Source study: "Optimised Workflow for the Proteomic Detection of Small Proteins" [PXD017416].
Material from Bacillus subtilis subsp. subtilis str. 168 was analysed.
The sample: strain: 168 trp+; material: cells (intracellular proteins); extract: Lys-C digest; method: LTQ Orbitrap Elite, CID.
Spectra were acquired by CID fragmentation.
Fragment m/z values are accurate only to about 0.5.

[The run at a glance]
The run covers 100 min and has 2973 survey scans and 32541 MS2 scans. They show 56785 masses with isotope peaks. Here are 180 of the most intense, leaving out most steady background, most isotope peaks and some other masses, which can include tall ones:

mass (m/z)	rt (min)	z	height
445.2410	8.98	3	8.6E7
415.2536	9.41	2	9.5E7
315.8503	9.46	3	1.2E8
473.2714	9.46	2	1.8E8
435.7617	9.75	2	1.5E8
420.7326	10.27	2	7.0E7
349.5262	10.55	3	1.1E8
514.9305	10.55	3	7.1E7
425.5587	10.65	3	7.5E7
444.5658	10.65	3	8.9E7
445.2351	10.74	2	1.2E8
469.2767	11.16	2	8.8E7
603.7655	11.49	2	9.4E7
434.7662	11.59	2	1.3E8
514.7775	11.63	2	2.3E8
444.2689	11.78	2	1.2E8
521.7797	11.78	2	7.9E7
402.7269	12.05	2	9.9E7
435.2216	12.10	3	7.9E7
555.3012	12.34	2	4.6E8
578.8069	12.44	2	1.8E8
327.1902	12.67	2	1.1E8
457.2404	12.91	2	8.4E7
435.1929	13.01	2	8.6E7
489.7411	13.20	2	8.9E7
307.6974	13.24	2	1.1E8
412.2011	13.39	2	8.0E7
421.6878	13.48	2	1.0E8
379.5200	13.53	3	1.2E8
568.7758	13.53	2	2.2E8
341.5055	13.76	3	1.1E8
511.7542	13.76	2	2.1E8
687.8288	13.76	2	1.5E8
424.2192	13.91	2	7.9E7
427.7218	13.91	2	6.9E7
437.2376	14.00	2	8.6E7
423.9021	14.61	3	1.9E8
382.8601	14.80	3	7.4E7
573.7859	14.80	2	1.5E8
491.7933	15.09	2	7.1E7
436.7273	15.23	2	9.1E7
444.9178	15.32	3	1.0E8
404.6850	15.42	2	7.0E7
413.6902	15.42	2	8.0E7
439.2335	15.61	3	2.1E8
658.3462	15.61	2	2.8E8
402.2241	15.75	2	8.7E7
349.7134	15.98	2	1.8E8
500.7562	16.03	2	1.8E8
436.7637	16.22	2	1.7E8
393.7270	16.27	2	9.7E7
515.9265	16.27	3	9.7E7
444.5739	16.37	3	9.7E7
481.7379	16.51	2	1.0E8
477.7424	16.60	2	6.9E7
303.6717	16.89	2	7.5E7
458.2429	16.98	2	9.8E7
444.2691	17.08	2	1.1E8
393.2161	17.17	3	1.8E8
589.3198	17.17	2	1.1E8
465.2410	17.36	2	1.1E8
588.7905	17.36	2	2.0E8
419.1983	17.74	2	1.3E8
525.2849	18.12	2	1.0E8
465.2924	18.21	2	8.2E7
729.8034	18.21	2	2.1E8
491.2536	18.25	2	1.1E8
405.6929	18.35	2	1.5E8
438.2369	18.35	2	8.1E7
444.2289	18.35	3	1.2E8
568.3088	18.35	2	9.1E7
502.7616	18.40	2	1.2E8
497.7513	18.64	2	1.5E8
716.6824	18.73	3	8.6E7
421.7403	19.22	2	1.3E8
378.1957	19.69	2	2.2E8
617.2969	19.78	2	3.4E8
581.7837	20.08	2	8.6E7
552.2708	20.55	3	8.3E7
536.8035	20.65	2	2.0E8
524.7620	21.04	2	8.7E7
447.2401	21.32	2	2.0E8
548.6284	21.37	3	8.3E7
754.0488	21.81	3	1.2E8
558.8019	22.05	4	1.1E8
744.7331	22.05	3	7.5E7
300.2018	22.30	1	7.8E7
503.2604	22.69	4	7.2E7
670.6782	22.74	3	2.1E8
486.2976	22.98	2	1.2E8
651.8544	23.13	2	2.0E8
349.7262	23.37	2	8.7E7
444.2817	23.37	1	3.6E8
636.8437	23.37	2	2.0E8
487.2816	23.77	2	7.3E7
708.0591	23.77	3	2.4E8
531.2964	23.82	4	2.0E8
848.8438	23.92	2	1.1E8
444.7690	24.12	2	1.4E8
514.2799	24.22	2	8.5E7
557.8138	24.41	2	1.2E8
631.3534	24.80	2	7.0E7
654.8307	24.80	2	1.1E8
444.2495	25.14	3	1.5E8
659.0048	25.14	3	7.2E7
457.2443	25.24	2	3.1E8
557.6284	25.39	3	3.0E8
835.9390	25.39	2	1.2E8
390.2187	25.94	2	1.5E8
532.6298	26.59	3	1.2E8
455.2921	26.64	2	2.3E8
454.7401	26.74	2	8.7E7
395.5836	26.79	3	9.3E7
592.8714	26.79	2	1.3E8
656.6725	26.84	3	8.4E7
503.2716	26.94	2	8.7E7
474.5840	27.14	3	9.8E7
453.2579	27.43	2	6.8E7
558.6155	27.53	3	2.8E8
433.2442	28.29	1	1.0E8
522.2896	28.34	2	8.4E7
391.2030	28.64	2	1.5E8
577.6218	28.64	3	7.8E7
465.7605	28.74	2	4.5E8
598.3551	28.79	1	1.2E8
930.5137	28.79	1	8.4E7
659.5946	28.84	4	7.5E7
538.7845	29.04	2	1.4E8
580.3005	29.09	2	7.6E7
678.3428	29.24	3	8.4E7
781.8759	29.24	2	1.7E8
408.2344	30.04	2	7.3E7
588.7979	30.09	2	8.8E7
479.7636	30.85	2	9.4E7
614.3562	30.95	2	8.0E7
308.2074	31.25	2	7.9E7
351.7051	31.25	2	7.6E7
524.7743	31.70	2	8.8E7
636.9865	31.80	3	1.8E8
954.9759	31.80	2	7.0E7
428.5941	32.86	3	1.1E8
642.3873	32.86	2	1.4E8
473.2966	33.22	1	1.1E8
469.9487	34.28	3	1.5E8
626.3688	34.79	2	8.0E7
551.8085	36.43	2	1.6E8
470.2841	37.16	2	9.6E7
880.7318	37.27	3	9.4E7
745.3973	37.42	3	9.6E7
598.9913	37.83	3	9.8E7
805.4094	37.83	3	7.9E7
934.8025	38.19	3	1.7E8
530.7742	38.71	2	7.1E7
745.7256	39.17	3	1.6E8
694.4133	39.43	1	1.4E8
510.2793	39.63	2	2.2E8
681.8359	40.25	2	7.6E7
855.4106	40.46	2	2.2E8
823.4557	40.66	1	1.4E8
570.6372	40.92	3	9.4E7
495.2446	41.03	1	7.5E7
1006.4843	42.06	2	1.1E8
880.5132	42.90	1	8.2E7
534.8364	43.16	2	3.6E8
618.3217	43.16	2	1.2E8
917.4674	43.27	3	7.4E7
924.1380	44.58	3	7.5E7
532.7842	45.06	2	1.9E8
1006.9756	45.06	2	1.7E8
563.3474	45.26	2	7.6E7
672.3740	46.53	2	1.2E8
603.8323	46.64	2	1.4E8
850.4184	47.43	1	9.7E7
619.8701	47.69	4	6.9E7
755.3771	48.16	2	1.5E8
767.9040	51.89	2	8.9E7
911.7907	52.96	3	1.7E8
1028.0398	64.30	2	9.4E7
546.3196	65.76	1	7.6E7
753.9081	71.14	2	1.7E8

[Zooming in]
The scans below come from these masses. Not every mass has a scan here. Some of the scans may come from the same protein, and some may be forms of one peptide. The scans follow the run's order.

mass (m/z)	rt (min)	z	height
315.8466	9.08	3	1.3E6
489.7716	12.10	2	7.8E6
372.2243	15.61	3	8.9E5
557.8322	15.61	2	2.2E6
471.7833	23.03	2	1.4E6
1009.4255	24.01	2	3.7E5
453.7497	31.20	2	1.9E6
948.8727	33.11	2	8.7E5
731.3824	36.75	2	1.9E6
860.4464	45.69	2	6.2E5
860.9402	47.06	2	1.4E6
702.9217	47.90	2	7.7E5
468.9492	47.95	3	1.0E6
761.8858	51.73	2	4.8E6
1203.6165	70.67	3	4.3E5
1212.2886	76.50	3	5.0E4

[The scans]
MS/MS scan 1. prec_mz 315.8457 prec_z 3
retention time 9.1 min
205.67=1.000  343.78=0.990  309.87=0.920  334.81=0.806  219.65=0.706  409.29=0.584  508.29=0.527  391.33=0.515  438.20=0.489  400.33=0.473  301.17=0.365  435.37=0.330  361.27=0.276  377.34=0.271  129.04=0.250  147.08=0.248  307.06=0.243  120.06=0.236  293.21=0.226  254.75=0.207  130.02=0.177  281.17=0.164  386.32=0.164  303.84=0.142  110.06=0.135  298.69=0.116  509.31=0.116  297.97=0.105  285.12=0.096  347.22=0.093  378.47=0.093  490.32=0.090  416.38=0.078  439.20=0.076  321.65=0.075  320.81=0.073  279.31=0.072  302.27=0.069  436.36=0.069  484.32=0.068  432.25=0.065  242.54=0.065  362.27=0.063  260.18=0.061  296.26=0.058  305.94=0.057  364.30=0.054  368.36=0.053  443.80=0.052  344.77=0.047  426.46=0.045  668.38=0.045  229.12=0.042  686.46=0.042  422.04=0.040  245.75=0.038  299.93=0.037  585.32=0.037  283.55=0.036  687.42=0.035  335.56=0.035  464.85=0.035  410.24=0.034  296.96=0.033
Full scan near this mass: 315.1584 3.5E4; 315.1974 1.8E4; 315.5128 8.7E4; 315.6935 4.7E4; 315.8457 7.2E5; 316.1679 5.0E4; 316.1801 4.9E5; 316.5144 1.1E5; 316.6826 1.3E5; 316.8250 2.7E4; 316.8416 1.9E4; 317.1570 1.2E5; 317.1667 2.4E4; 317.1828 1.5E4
Top hit: RSGHFTLK [very high]
Protein: Amidophosphoribosyltransferase (purF, P00497)
Interpreted peaks: y_1 = 147.08, y_2 = 260.18, y_3 = 361.27, y_4 = 508.29, y_4^2 = 254.75, b_3 = 301.17, b_4 = 438.20, b_4^2 = 219.65, b_5 = 585.32, b_5^2 = 293.21, b_6 = 686.46, b_6^2 = 343.78, b_7^2 = 400.33, y_4-H2O = 490.32, y_7-H2O^2 = 386.32, b_6-H2O^2 = 334.81, b_7-H2O^2 = 391.33, y_1-H2O or a_1 = 129.04, parent-H2O^3 = 309.87, Imm-H = 110.06, Imm-F = 120.06, y_3 M+1 = 362.27, b_4 M+1 = 439.20, y_4 M+1 = 509.31

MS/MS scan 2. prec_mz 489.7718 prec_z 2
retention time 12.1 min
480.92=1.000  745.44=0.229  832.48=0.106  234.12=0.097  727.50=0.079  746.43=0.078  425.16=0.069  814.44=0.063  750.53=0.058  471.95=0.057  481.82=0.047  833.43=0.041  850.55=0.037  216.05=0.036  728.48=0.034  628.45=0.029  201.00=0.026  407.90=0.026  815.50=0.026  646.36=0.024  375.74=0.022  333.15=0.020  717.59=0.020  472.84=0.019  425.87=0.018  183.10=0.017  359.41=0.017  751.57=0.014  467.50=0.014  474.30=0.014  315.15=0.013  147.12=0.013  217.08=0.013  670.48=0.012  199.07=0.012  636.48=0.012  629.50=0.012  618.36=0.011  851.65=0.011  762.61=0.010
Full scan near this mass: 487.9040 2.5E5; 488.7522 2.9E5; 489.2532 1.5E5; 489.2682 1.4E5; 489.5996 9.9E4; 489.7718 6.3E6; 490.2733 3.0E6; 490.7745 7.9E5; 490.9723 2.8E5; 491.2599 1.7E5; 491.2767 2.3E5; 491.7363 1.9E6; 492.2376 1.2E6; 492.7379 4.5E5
Top hit: EVNRFVSK [high]
Protein: Thioredoxin-like protein YtpP (ytpP, O34357)
Interpreted peaks: y_1 = 147.12, y_2 = 234.12, y_3 = 333.15, y_6 = 750.53, y_6^2 = 375.74, b_5 = 646.36, b_6 = 745.44, b_7 = 832.48, b_5-H2O = 628.45, b_6-H2O = 727.50, b_7-H2O = 814.44, a_2 = 201.00, parent-H2O^2 = 480.92, b_5-H2O M+1 = 629.50, b_6 M+1 = 746.43, y_6 M+1 = 751.57, b_7 M+1 = 833.43

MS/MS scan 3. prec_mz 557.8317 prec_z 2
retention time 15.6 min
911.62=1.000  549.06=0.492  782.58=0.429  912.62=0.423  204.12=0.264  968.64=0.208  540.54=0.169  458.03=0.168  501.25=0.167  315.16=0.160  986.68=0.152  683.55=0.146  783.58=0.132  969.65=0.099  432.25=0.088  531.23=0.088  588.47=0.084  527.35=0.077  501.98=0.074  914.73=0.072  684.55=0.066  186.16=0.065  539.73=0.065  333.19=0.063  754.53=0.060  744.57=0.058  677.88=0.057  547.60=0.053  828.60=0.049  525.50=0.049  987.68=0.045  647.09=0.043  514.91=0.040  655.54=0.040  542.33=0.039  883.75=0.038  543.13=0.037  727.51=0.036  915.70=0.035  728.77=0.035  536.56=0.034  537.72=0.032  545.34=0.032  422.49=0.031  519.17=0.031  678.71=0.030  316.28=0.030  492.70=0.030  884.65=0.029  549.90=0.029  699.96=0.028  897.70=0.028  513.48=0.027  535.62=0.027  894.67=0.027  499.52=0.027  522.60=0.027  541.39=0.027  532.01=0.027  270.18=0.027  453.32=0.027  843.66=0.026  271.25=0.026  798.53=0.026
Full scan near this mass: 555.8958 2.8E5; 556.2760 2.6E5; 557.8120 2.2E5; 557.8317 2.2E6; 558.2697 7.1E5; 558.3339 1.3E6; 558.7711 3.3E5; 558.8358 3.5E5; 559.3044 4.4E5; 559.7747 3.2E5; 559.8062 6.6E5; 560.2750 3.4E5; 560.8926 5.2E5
Top hit: LSAVRGVVEGK [very high]
Protein: Amidophosphoribosyltransferase (purF, P00497)
Interpreted peaks: y_2 = 204.12, y_3 = 333.19, y_4 = 432.25, y_5 = 531.23, y_6 = 588.47, y_7 = 744.57, y_8 = 843.66, y_9 = 914.73, y_9^2 = 458.03, y_10^2 = 501.25, b_5 = 527.35, b_7 = 683.55, b_8 = 782.58, b_9 = 911.62, b_10 = 968.64, y_2-H2O = 186.16, y_3-H2O = 315.16, y_5-H2O = 513.48, y_7-NH3 = 727.51, b_9-NH3 = 894.67, parent-H2O^2 = 549.06, b_7 M+1 = 684.55, b_8 M+1 = 783.58, b_9 M+1 = 912.62, y_9 M+1 = 915.70, b_10 M+1 = 969.65

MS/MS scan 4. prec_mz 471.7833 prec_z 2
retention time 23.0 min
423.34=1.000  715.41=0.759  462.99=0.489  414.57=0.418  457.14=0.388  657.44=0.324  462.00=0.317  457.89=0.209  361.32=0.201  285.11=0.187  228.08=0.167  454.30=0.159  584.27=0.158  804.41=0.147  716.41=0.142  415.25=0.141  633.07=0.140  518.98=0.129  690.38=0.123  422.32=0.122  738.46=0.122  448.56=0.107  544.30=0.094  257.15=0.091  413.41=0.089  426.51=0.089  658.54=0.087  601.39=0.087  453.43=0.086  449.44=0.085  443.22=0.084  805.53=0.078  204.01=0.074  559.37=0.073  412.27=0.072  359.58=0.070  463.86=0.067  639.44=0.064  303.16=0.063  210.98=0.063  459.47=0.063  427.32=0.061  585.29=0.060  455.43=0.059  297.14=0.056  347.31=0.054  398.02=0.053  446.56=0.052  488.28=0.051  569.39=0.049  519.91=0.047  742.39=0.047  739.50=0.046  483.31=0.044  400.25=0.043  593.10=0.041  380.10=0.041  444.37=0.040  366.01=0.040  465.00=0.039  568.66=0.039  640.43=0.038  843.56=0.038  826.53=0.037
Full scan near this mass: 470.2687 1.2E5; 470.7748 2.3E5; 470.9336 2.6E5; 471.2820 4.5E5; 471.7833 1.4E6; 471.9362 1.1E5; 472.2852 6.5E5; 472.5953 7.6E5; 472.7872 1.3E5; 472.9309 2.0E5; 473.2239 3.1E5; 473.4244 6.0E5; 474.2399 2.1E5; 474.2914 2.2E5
Top hit: NIGLLEVGK [high]
Protein: Uncharacterized protein (pBS72_1130, A0A1J0AKX3)
Interpreted peaks: y_2 = 204.01, y_3 = 303.16, y_7 = 715.41, y_8^2 = 414.57, b_2 = 228.08, b_3 = 285.11, b_2-NH3 = 210.98, b_4-H2O = 380.10, a_3 = 257.15, a_5 = 483.31, parent-H2O^2 = 462.99, y_7 M+1 = 716.41

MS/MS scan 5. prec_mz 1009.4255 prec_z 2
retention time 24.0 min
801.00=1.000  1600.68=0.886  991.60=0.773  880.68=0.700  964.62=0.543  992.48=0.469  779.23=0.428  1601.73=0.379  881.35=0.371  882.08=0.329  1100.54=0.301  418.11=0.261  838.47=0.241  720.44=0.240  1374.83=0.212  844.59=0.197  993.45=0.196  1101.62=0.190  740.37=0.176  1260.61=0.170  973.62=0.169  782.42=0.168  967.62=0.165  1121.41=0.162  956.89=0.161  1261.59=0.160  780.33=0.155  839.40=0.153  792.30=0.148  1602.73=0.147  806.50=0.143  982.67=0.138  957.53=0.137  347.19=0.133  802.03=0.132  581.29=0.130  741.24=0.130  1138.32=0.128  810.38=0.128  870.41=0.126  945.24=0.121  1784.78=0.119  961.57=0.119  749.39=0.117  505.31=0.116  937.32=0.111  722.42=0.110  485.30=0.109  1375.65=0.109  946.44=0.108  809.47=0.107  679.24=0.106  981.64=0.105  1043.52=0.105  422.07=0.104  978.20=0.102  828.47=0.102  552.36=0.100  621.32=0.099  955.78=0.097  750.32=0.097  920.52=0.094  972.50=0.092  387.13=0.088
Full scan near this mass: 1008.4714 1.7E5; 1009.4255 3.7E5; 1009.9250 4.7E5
Top hit: SGLC(cam)PENC(cam)GYC(cam)SQSAISK [very high]
Protein: Biotin synthase (bioB, P53557)
Interpreted peaks: y_3 = 347.19, y_5 = 505.31, y_7 = 720.44, y_8 = 880.68, y_9 = 1043.52, y_10 = 1100.54, y_11 = 1260.61, y_12 = 1374.83, y_14 = 1600.68, y_14^2 = 801.00, y_15^2 = 881.35, b_10 = 1138.32, b_16 = 1784.78, b_7-H2O = 740.37, b_10-NH3 = 1121.41, b_4 or y_4 = 418.11, y_10 M+1 = 1101.62, y_11 M+1 = 1261.59, y_12 M+1 = 1375.65, y_14 M+1 = 1601.73

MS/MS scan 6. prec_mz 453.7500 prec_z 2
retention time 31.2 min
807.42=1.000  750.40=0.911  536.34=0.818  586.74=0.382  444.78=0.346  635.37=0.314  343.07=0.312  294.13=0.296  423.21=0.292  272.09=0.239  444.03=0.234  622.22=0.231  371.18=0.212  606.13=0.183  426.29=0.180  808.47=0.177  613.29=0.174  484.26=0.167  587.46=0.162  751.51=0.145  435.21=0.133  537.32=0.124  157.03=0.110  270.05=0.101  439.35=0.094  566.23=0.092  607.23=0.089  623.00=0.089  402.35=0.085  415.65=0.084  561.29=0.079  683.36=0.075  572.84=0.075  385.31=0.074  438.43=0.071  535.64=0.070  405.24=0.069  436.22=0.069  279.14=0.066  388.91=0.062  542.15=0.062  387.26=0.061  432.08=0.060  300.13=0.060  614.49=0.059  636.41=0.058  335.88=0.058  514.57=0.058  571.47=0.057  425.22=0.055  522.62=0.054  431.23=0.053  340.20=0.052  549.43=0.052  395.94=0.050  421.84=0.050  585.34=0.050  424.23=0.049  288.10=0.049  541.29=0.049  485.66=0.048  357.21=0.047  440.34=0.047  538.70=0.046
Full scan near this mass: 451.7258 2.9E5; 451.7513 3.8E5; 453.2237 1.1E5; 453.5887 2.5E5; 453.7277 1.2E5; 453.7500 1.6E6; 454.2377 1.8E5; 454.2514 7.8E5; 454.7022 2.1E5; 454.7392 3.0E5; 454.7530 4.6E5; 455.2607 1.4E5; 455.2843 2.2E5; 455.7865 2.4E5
Top hit: VGN(deam)VIEFK [very high]
Protein: Uncharacterized protein YkvS (ykvS, O31684)
Interpreted peaks: y_2 = 294.13, y_3 = 423.21, y_4 = 536.34, y_5 = 635.37, y_6 = 750.40, y_7 = 807.42, b_2 = 157.03, b_3 = 272.09, b_4 = 371.18, b_5 = 484.26, b_6 = 613.29, y_3-H2O = 405.24, a_6 = 585.34, parent-H2O^2 = 444.78, y_3 M+1 = 424.23, y_4 M+1 = 537.32, b_6 M+1 = 614.49, y_5 M+1 = 636.41, y_6 M+1 = 751.51, y_7 M+1 = 808.47

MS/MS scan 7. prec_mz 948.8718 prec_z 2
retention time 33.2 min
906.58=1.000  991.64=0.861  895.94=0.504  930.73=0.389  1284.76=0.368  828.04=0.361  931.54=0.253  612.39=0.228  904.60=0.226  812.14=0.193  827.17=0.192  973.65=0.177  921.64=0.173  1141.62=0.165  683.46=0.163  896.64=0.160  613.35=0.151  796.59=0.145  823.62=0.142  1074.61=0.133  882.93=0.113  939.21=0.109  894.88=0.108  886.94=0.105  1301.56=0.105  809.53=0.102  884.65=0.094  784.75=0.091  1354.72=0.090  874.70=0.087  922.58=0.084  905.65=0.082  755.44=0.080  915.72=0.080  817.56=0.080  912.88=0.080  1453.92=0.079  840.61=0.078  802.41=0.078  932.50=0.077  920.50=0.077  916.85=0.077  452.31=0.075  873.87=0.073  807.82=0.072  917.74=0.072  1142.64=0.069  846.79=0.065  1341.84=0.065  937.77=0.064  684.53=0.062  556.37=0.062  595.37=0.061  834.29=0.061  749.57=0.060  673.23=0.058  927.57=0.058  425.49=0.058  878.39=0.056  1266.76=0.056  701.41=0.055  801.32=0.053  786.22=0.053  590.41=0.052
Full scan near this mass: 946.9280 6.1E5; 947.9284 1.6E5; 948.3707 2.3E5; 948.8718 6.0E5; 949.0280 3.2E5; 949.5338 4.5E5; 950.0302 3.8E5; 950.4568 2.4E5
Top hit: YDDSNC(cam)GQC(cam)LAC(cam)FTGK picked at isotope +1 [very high]
Protein: Amidophosphoribosyltransferase (purF, P00497)
Interpreted peaks: y_4 = 452.31, y_5 = 612.39, y_6 = 683.46, y_7 = 796.59, y_10 = 1141.62, y_11 = 1301.56, y_14^2 = 809.53, b_6 = 755.44, b_7 = 812.14, b_11 = 1284.76, y_6 M+1 = 684.53, y_10 M+1 = 1142.64

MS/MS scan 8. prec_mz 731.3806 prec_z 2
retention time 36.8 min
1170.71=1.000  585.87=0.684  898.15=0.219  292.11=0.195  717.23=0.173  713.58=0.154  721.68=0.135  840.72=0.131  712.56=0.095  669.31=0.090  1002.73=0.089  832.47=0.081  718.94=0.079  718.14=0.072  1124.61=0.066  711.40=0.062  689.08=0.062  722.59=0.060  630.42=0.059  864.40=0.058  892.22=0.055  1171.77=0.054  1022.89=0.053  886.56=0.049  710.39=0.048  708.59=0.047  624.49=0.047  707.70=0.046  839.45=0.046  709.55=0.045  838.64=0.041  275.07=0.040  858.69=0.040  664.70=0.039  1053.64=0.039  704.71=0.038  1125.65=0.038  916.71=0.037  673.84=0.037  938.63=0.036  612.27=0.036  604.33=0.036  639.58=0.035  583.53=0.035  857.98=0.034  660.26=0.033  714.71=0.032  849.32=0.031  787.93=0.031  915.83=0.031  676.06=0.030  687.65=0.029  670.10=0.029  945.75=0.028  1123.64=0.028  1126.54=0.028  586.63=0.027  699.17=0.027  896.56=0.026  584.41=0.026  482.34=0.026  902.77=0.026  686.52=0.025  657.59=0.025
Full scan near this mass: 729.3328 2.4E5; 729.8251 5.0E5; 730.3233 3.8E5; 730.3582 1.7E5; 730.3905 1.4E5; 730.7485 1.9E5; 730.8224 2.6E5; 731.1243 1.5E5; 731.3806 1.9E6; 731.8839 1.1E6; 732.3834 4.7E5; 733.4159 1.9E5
Top hit: YQPAGIDLASGIEK [high]
Protein: N-(5'-phosphoribosyl)anthranilate isomerase (trpF, A3F3G6)
Interpreted peaks: y_6 = 604.33, y_7 = 717.23, y_8 = 832.47, y_10 = 1002.73, y_12 = 1170.71, y_12^2 = 585.87, b_2 = 292.11, b_6 = 630.42, b_2-NH3 = 275.07, b_6-H2O = 612.27, b_8-H2O = 840.72, y_7 M+1 = 718.14, y_12 M+1 = 1171.77

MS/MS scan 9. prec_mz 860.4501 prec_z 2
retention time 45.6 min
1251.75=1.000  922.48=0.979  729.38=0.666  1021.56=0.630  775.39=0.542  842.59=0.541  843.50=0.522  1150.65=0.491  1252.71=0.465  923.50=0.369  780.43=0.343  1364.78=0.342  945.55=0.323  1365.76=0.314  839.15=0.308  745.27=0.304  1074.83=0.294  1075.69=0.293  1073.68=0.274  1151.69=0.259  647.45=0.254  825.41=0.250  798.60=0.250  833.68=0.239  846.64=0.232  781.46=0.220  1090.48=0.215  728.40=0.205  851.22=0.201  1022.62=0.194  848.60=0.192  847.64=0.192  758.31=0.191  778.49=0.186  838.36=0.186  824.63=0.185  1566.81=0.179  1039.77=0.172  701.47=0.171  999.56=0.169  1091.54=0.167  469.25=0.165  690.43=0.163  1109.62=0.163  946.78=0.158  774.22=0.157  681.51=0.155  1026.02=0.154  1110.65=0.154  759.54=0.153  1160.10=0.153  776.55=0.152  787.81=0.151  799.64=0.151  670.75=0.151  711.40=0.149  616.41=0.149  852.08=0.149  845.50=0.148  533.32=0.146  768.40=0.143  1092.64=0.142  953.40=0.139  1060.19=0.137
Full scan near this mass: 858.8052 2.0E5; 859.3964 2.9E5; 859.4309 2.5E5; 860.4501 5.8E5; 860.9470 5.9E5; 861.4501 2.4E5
Top hit: GQGLITEVFQNGELSK [very high]
Protein: Amidophosphoribosyltransferase (purF, P00497)
Interpreted peaks: y_5 = 533.32, y_6 = 647.45, y_7 = 775.39, y_8 = 922.48, y_9 = 1021.56, y_10 = 1150.65, y_11 = 1251.75, y_12 = 1364.78, b_5 = 469.25, b_8 = 798.60, b_9 = 945.55, b_10 = 1073.68, b_7-H2O = 681.51, b_8-H2O = 780.43, y_7 M+1 = 776.55, b_8 M+1 = 799.64, y_8 M+1 = 923.50, y_9 M+1 = 1022.62, y_10 M+1 = 1151.69, y_11 M+1 = 1252.71, y_12 M+1 = 1365.76

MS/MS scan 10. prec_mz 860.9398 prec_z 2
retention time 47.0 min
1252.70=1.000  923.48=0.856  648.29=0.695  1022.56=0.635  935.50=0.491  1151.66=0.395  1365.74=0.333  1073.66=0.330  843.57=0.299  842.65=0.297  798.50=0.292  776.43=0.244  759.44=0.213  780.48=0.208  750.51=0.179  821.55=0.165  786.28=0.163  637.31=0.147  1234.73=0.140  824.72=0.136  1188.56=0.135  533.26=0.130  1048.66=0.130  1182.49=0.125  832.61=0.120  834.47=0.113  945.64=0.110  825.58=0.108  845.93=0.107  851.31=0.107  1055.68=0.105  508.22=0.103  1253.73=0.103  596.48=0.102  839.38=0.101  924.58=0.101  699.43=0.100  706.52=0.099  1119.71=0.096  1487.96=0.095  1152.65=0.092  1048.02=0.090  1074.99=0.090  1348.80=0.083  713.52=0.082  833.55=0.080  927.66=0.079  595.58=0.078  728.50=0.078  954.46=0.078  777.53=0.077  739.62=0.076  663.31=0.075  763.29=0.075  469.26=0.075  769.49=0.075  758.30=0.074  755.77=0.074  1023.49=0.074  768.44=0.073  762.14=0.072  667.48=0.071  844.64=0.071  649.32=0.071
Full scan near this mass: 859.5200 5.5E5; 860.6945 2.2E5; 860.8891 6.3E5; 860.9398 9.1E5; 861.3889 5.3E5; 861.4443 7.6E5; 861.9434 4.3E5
Relative to scan 9, this peptide measures about 0.98 Da heavier. Recurring here: scan 9's b_5, b_8, b_9, b_10 and y_5.
Top hit: GQGLITEVFQN(deam)GELSK [very high]
Protein: Amidophosphoribosyltransferase (purF, P00497)
Interpreted peaks: y_5 = 533.26, y_6 = 648.29, y_7 = 776.43, y_8 = 923.48, y_9 = 1022.56, y_10 = 1151.66, y_11 = 1252.70, y_12 = 1365.74, y_14^2 = 768.44, y_15^2 = 832.61, b_5 = 469.26, b_7 = 699.43, b_8 = 798.50, b_9 = 945.64, b_10 = 1073.66, b_11 = 1188.56, y_7-H2O = 758.30, b_8-H2O = 780.48, b_9-H2O = 927.66, b_10-H2O = 1055.68, y_7-NH3 or y_14-H2O^2 = 759.44, y_6 M+1 = 649.32, y_7 M+1 = 777.53, y_8 M+1 = 924.58, y_9 M+1 = 1023.49, y_10 M+1 = 1152.65, y_11 M+1 = 1253.73

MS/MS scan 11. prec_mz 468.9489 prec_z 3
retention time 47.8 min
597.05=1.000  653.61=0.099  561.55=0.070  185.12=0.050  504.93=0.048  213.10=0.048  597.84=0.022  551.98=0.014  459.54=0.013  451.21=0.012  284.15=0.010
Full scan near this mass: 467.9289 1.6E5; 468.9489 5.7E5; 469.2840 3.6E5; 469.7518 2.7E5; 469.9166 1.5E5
Top hit: VLALFRFINPSK [high]
Protein: Biotin synthase (bioB, P53557)
Interpreted peaks: y_8^2 = 504.93, y_9^2 = 561.55, y_10^2 = 597.05, y_11^2 = 653.61, b_2 = 213.10, b_3 = 284.15, a_2 = 185.12

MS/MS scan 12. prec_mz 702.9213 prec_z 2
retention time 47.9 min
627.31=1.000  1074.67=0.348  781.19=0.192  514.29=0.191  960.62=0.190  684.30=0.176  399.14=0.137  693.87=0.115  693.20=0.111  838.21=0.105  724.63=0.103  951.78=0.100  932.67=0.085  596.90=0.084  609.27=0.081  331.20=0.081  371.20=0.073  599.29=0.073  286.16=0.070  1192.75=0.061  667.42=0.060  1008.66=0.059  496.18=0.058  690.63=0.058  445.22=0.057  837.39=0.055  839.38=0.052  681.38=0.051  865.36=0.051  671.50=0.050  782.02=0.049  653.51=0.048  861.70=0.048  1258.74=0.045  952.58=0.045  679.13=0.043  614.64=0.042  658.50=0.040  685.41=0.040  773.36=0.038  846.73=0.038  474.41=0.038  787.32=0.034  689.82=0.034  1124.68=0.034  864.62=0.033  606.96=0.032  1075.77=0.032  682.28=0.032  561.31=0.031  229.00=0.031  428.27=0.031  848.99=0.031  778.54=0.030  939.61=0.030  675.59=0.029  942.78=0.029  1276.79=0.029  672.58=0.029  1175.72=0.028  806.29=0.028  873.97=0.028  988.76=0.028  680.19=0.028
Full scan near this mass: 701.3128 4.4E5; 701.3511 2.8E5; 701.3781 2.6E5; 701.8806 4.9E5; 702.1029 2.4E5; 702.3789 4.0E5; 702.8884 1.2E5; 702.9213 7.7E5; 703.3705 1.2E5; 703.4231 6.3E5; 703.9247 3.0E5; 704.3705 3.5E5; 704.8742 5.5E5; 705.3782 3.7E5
The same neutral mass as scan 11, in a different charge state and at about the same time. Shared peaks include scan 11's y_9^2, y_10^2 and y_11^2.
Top hit: VLALFRFINPSK [very high]
Protein: Biotin synthase (bioB, P53557)
Interpreted peaks: y_3 = 331.20, y_4 = 445.22, y_8 = 1008.66, y_9^2 = 561.31, y_10 = 1192.75, y_10^2 = 596.90, y_11^2 = 653.51, b_8 = 960.62, b_9 = 1074.67, b_11 = 1258.74, y_4-NH3 = 428.27, y_10-NH3 = 1175.72, a_8 = 932.67, parent-H2O^2 = 693.87, b_9 M+1 = 1075.77

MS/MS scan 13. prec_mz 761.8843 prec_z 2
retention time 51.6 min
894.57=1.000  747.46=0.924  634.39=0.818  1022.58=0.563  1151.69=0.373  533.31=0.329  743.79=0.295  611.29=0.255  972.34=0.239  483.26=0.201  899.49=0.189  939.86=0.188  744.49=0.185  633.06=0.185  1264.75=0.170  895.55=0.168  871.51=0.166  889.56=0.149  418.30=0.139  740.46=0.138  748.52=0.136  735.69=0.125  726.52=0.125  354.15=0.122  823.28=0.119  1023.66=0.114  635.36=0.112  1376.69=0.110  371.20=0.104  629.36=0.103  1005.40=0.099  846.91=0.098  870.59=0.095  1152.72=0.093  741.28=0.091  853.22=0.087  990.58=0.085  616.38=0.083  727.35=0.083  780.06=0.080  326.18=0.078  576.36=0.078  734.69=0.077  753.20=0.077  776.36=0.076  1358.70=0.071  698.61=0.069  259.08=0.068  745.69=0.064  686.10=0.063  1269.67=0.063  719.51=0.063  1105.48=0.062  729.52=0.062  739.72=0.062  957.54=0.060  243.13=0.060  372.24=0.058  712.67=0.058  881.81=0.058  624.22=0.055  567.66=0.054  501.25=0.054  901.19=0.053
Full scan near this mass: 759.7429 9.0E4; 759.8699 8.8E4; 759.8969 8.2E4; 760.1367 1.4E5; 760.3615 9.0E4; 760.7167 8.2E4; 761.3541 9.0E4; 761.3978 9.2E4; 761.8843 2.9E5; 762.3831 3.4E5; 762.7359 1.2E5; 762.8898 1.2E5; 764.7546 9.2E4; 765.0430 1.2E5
Top hit: EEIEQFLTDSLAK [very high]
Protein: Thioredoxin-like protein YtpP (ytpP, O34357)
Interpreted peaks: y_4 = 418.30, y_5 = 533.31, y_6 = 634.39, y_7 = 747.46, y_8 = 894.57, y_9 = 1022.58, y_10 = 1151.69, y_10^2 = 576.36, y_11 = 1264.75, y_11^2 = 633.06, b_2 = 259.08, b_3 = 372.24, b_4 = 501.25, b_5 = 629.36, b_6 = 776.36, b_7 = 889.56, b_8 = 990.58, b_9 = 1105.48, b_12 = 1376.69, y_6-H2O = 616.38, y_7-H2O = 729.52, b_3-H2O = 354.15, b_4-H2O = 483.26, b_5-H2O = 611.29, b_7-H2O = 871.51, b_12-H2O = 1358.70, y_6 M+1 = 635.36, y_7 M+1 = 748.52, y_8 M+1 = 895.55, y_9 M+1 = 1023.66, y_10 M+1 = 1152.72

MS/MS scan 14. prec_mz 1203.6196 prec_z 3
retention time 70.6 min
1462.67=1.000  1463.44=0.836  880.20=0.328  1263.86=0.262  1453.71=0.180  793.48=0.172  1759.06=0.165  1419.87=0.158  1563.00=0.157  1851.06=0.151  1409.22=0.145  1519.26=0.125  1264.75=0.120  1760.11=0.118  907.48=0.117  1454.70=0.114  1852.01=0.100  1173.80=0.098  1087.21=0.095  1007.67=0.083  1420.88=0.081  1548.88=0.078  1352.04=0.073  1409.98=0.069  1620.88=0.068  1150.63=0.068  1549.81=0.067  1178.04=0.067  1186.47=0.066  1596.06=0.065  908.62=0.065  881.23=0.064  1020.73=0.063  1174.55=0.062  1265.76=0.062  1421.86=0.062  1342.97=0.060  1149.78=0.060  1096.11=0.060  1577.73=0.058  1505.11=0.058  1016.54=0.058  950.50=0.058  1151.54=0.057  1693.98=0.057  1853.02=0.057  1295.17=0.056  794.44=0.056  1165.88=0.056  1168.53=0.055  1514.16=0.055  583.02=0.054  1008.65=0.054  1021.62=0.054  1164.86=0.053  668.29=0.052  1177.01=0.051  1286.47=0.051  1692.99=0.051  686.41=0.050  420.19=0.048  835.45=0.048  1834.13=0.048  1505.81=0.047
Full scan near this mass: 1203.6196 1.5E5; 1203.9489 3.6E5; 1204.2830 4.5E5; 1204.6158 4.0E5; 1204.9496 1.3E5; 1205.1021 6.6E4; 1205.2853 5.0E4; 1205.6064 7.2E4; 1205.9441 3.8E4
Top hit: ALDADSIPVNFLHAIDGTPLEGVNELNPLYC(cam)LK [high]
Protein: Biotin synthase (bioB, P53557)
Interpreted peaks: y_6 = 793.48, y_7 = 907.48, y_8 = 1020.73, y_9 = 1149.78, y_10 = 1263.86, y_12 = 1419.87, y_13 = 1548.88, y_15 = 1759.06, y_15^2 = 880.20, y_18^2 = 1016.54, y_26^2 = 1462.67, y_27^2 = 1519.26, b_7 = 686.41, b_16 = 1692.99, b_18 = 1851.06, b_23^2 = 1173.80, b_25^2 = 1295.17, b_26^2 = 1352.04, b_29^2 = 1514.16, b_23-H2O^2 = 1164.86, b_26-H2O^2 = 1342.97, y_26-H2O^2 or y_26-NH3^2 = 1453.71, y_6 M+1 = 794.44, y_7 M+1 = 908.62, y_10 M+1 = 1264.75, y_12 M+1 = 1420.88, y_13 M+1 = 1549.81, b_16 M+1 = 1693.98, y_15 M+1 = 1760.11, b_18 M+1 = 1852.01

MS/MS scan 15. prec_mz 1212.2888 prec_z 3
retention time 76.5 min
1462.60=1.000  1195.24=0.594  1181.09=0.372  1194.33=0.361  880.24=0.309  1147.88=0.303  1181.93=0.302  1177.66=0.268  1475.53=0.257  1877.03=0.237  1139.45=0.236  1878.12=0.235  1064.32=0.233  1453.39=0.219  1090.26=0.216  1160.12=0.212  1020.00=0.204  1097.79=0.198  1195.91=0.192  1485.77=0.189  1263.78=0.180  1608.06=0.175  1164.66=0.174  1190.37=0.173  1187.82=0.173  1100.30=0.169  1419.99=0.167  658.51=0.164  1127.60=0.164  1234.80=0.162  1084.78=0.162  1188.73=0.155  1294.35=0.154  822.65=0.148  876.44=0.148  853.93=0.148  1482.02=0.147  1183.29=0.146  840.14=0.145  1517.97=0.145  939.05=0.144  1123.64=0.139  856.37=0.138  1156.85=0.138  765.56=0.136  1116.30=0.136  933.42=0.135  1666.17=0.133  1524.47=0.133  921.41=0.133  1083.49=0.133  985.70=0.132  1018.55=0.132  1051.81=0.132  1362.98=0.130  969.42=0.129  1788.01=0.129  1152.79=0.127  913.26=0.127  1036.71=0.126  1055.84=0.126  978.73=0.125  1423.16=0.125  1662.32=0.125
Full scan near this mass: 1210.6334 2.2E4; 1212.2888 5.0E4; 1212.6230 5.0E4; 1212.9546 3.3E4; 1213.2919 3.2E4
Top hit: no confident match

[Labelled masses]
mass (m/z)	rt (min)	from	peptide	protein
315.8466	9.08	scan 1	RSGHFTLK	purF
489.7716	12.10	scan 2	EVNRFVSK	ytpP
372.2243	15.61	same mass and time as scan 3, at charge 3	LSAVRGVVEGK	purF
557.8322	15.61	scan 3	LSAVRGVVEGK	purF
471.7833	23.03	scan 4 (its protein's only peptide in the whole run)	NIGLLEVGK	Uncharacterized protein (A0A1J0AKX3) (rests on one peptide)
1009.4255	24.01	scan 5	SGLC(cam)PENC(cam)GYC(cam)SQSAISK	bioB
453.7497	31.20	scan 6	VGN(deam)VIEFK	ykvS
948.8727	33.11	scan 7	YDDSNC(cam)GQC(cam)LAC(cam)FTGK picked at isotope +1	purF
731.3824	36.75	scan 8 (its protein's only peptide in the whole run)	YQPAGIDLASGIEK	trpF (rests on one peptide)
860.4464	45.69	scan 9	GQGLITEVFQNGELSK	purF
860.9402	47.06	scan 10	GQGLITEVFQN(deam)GELSK	purF
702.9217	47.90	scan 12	VLALFRFINPSK	bioB
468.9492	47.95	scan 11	VLALFRFINPSK	bioB
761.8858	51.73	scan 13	EEIEQFLTDSLAK	ytpP
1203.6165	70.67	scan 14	ALDADSIPVNFLHAIDGTPLEGVNELNPLYC(cam)LK	bioB
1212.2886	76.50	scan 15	unassigned	-

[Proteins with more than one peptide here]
- Scans 1, 3, 7, 9 and 10: 4 peptides of Amidophosphoribosyltransferase (purF, P00497). These scans cover residues 57-72, 148-155, 340-350 and 440-455 of its 476 residues.
- Scans 2 and 13: 2 peptides of Thioredoxin-like protein YtpP (ytpP, O34357). These scans cover residues 81-88 and 94-106 of its 107 residues.
- Scans 5, 11, 12 and 14: 3 peptides of Biotin synthase (bioB, P53557). These scans cover residues 62-79 and 224-268 of its 335 residues.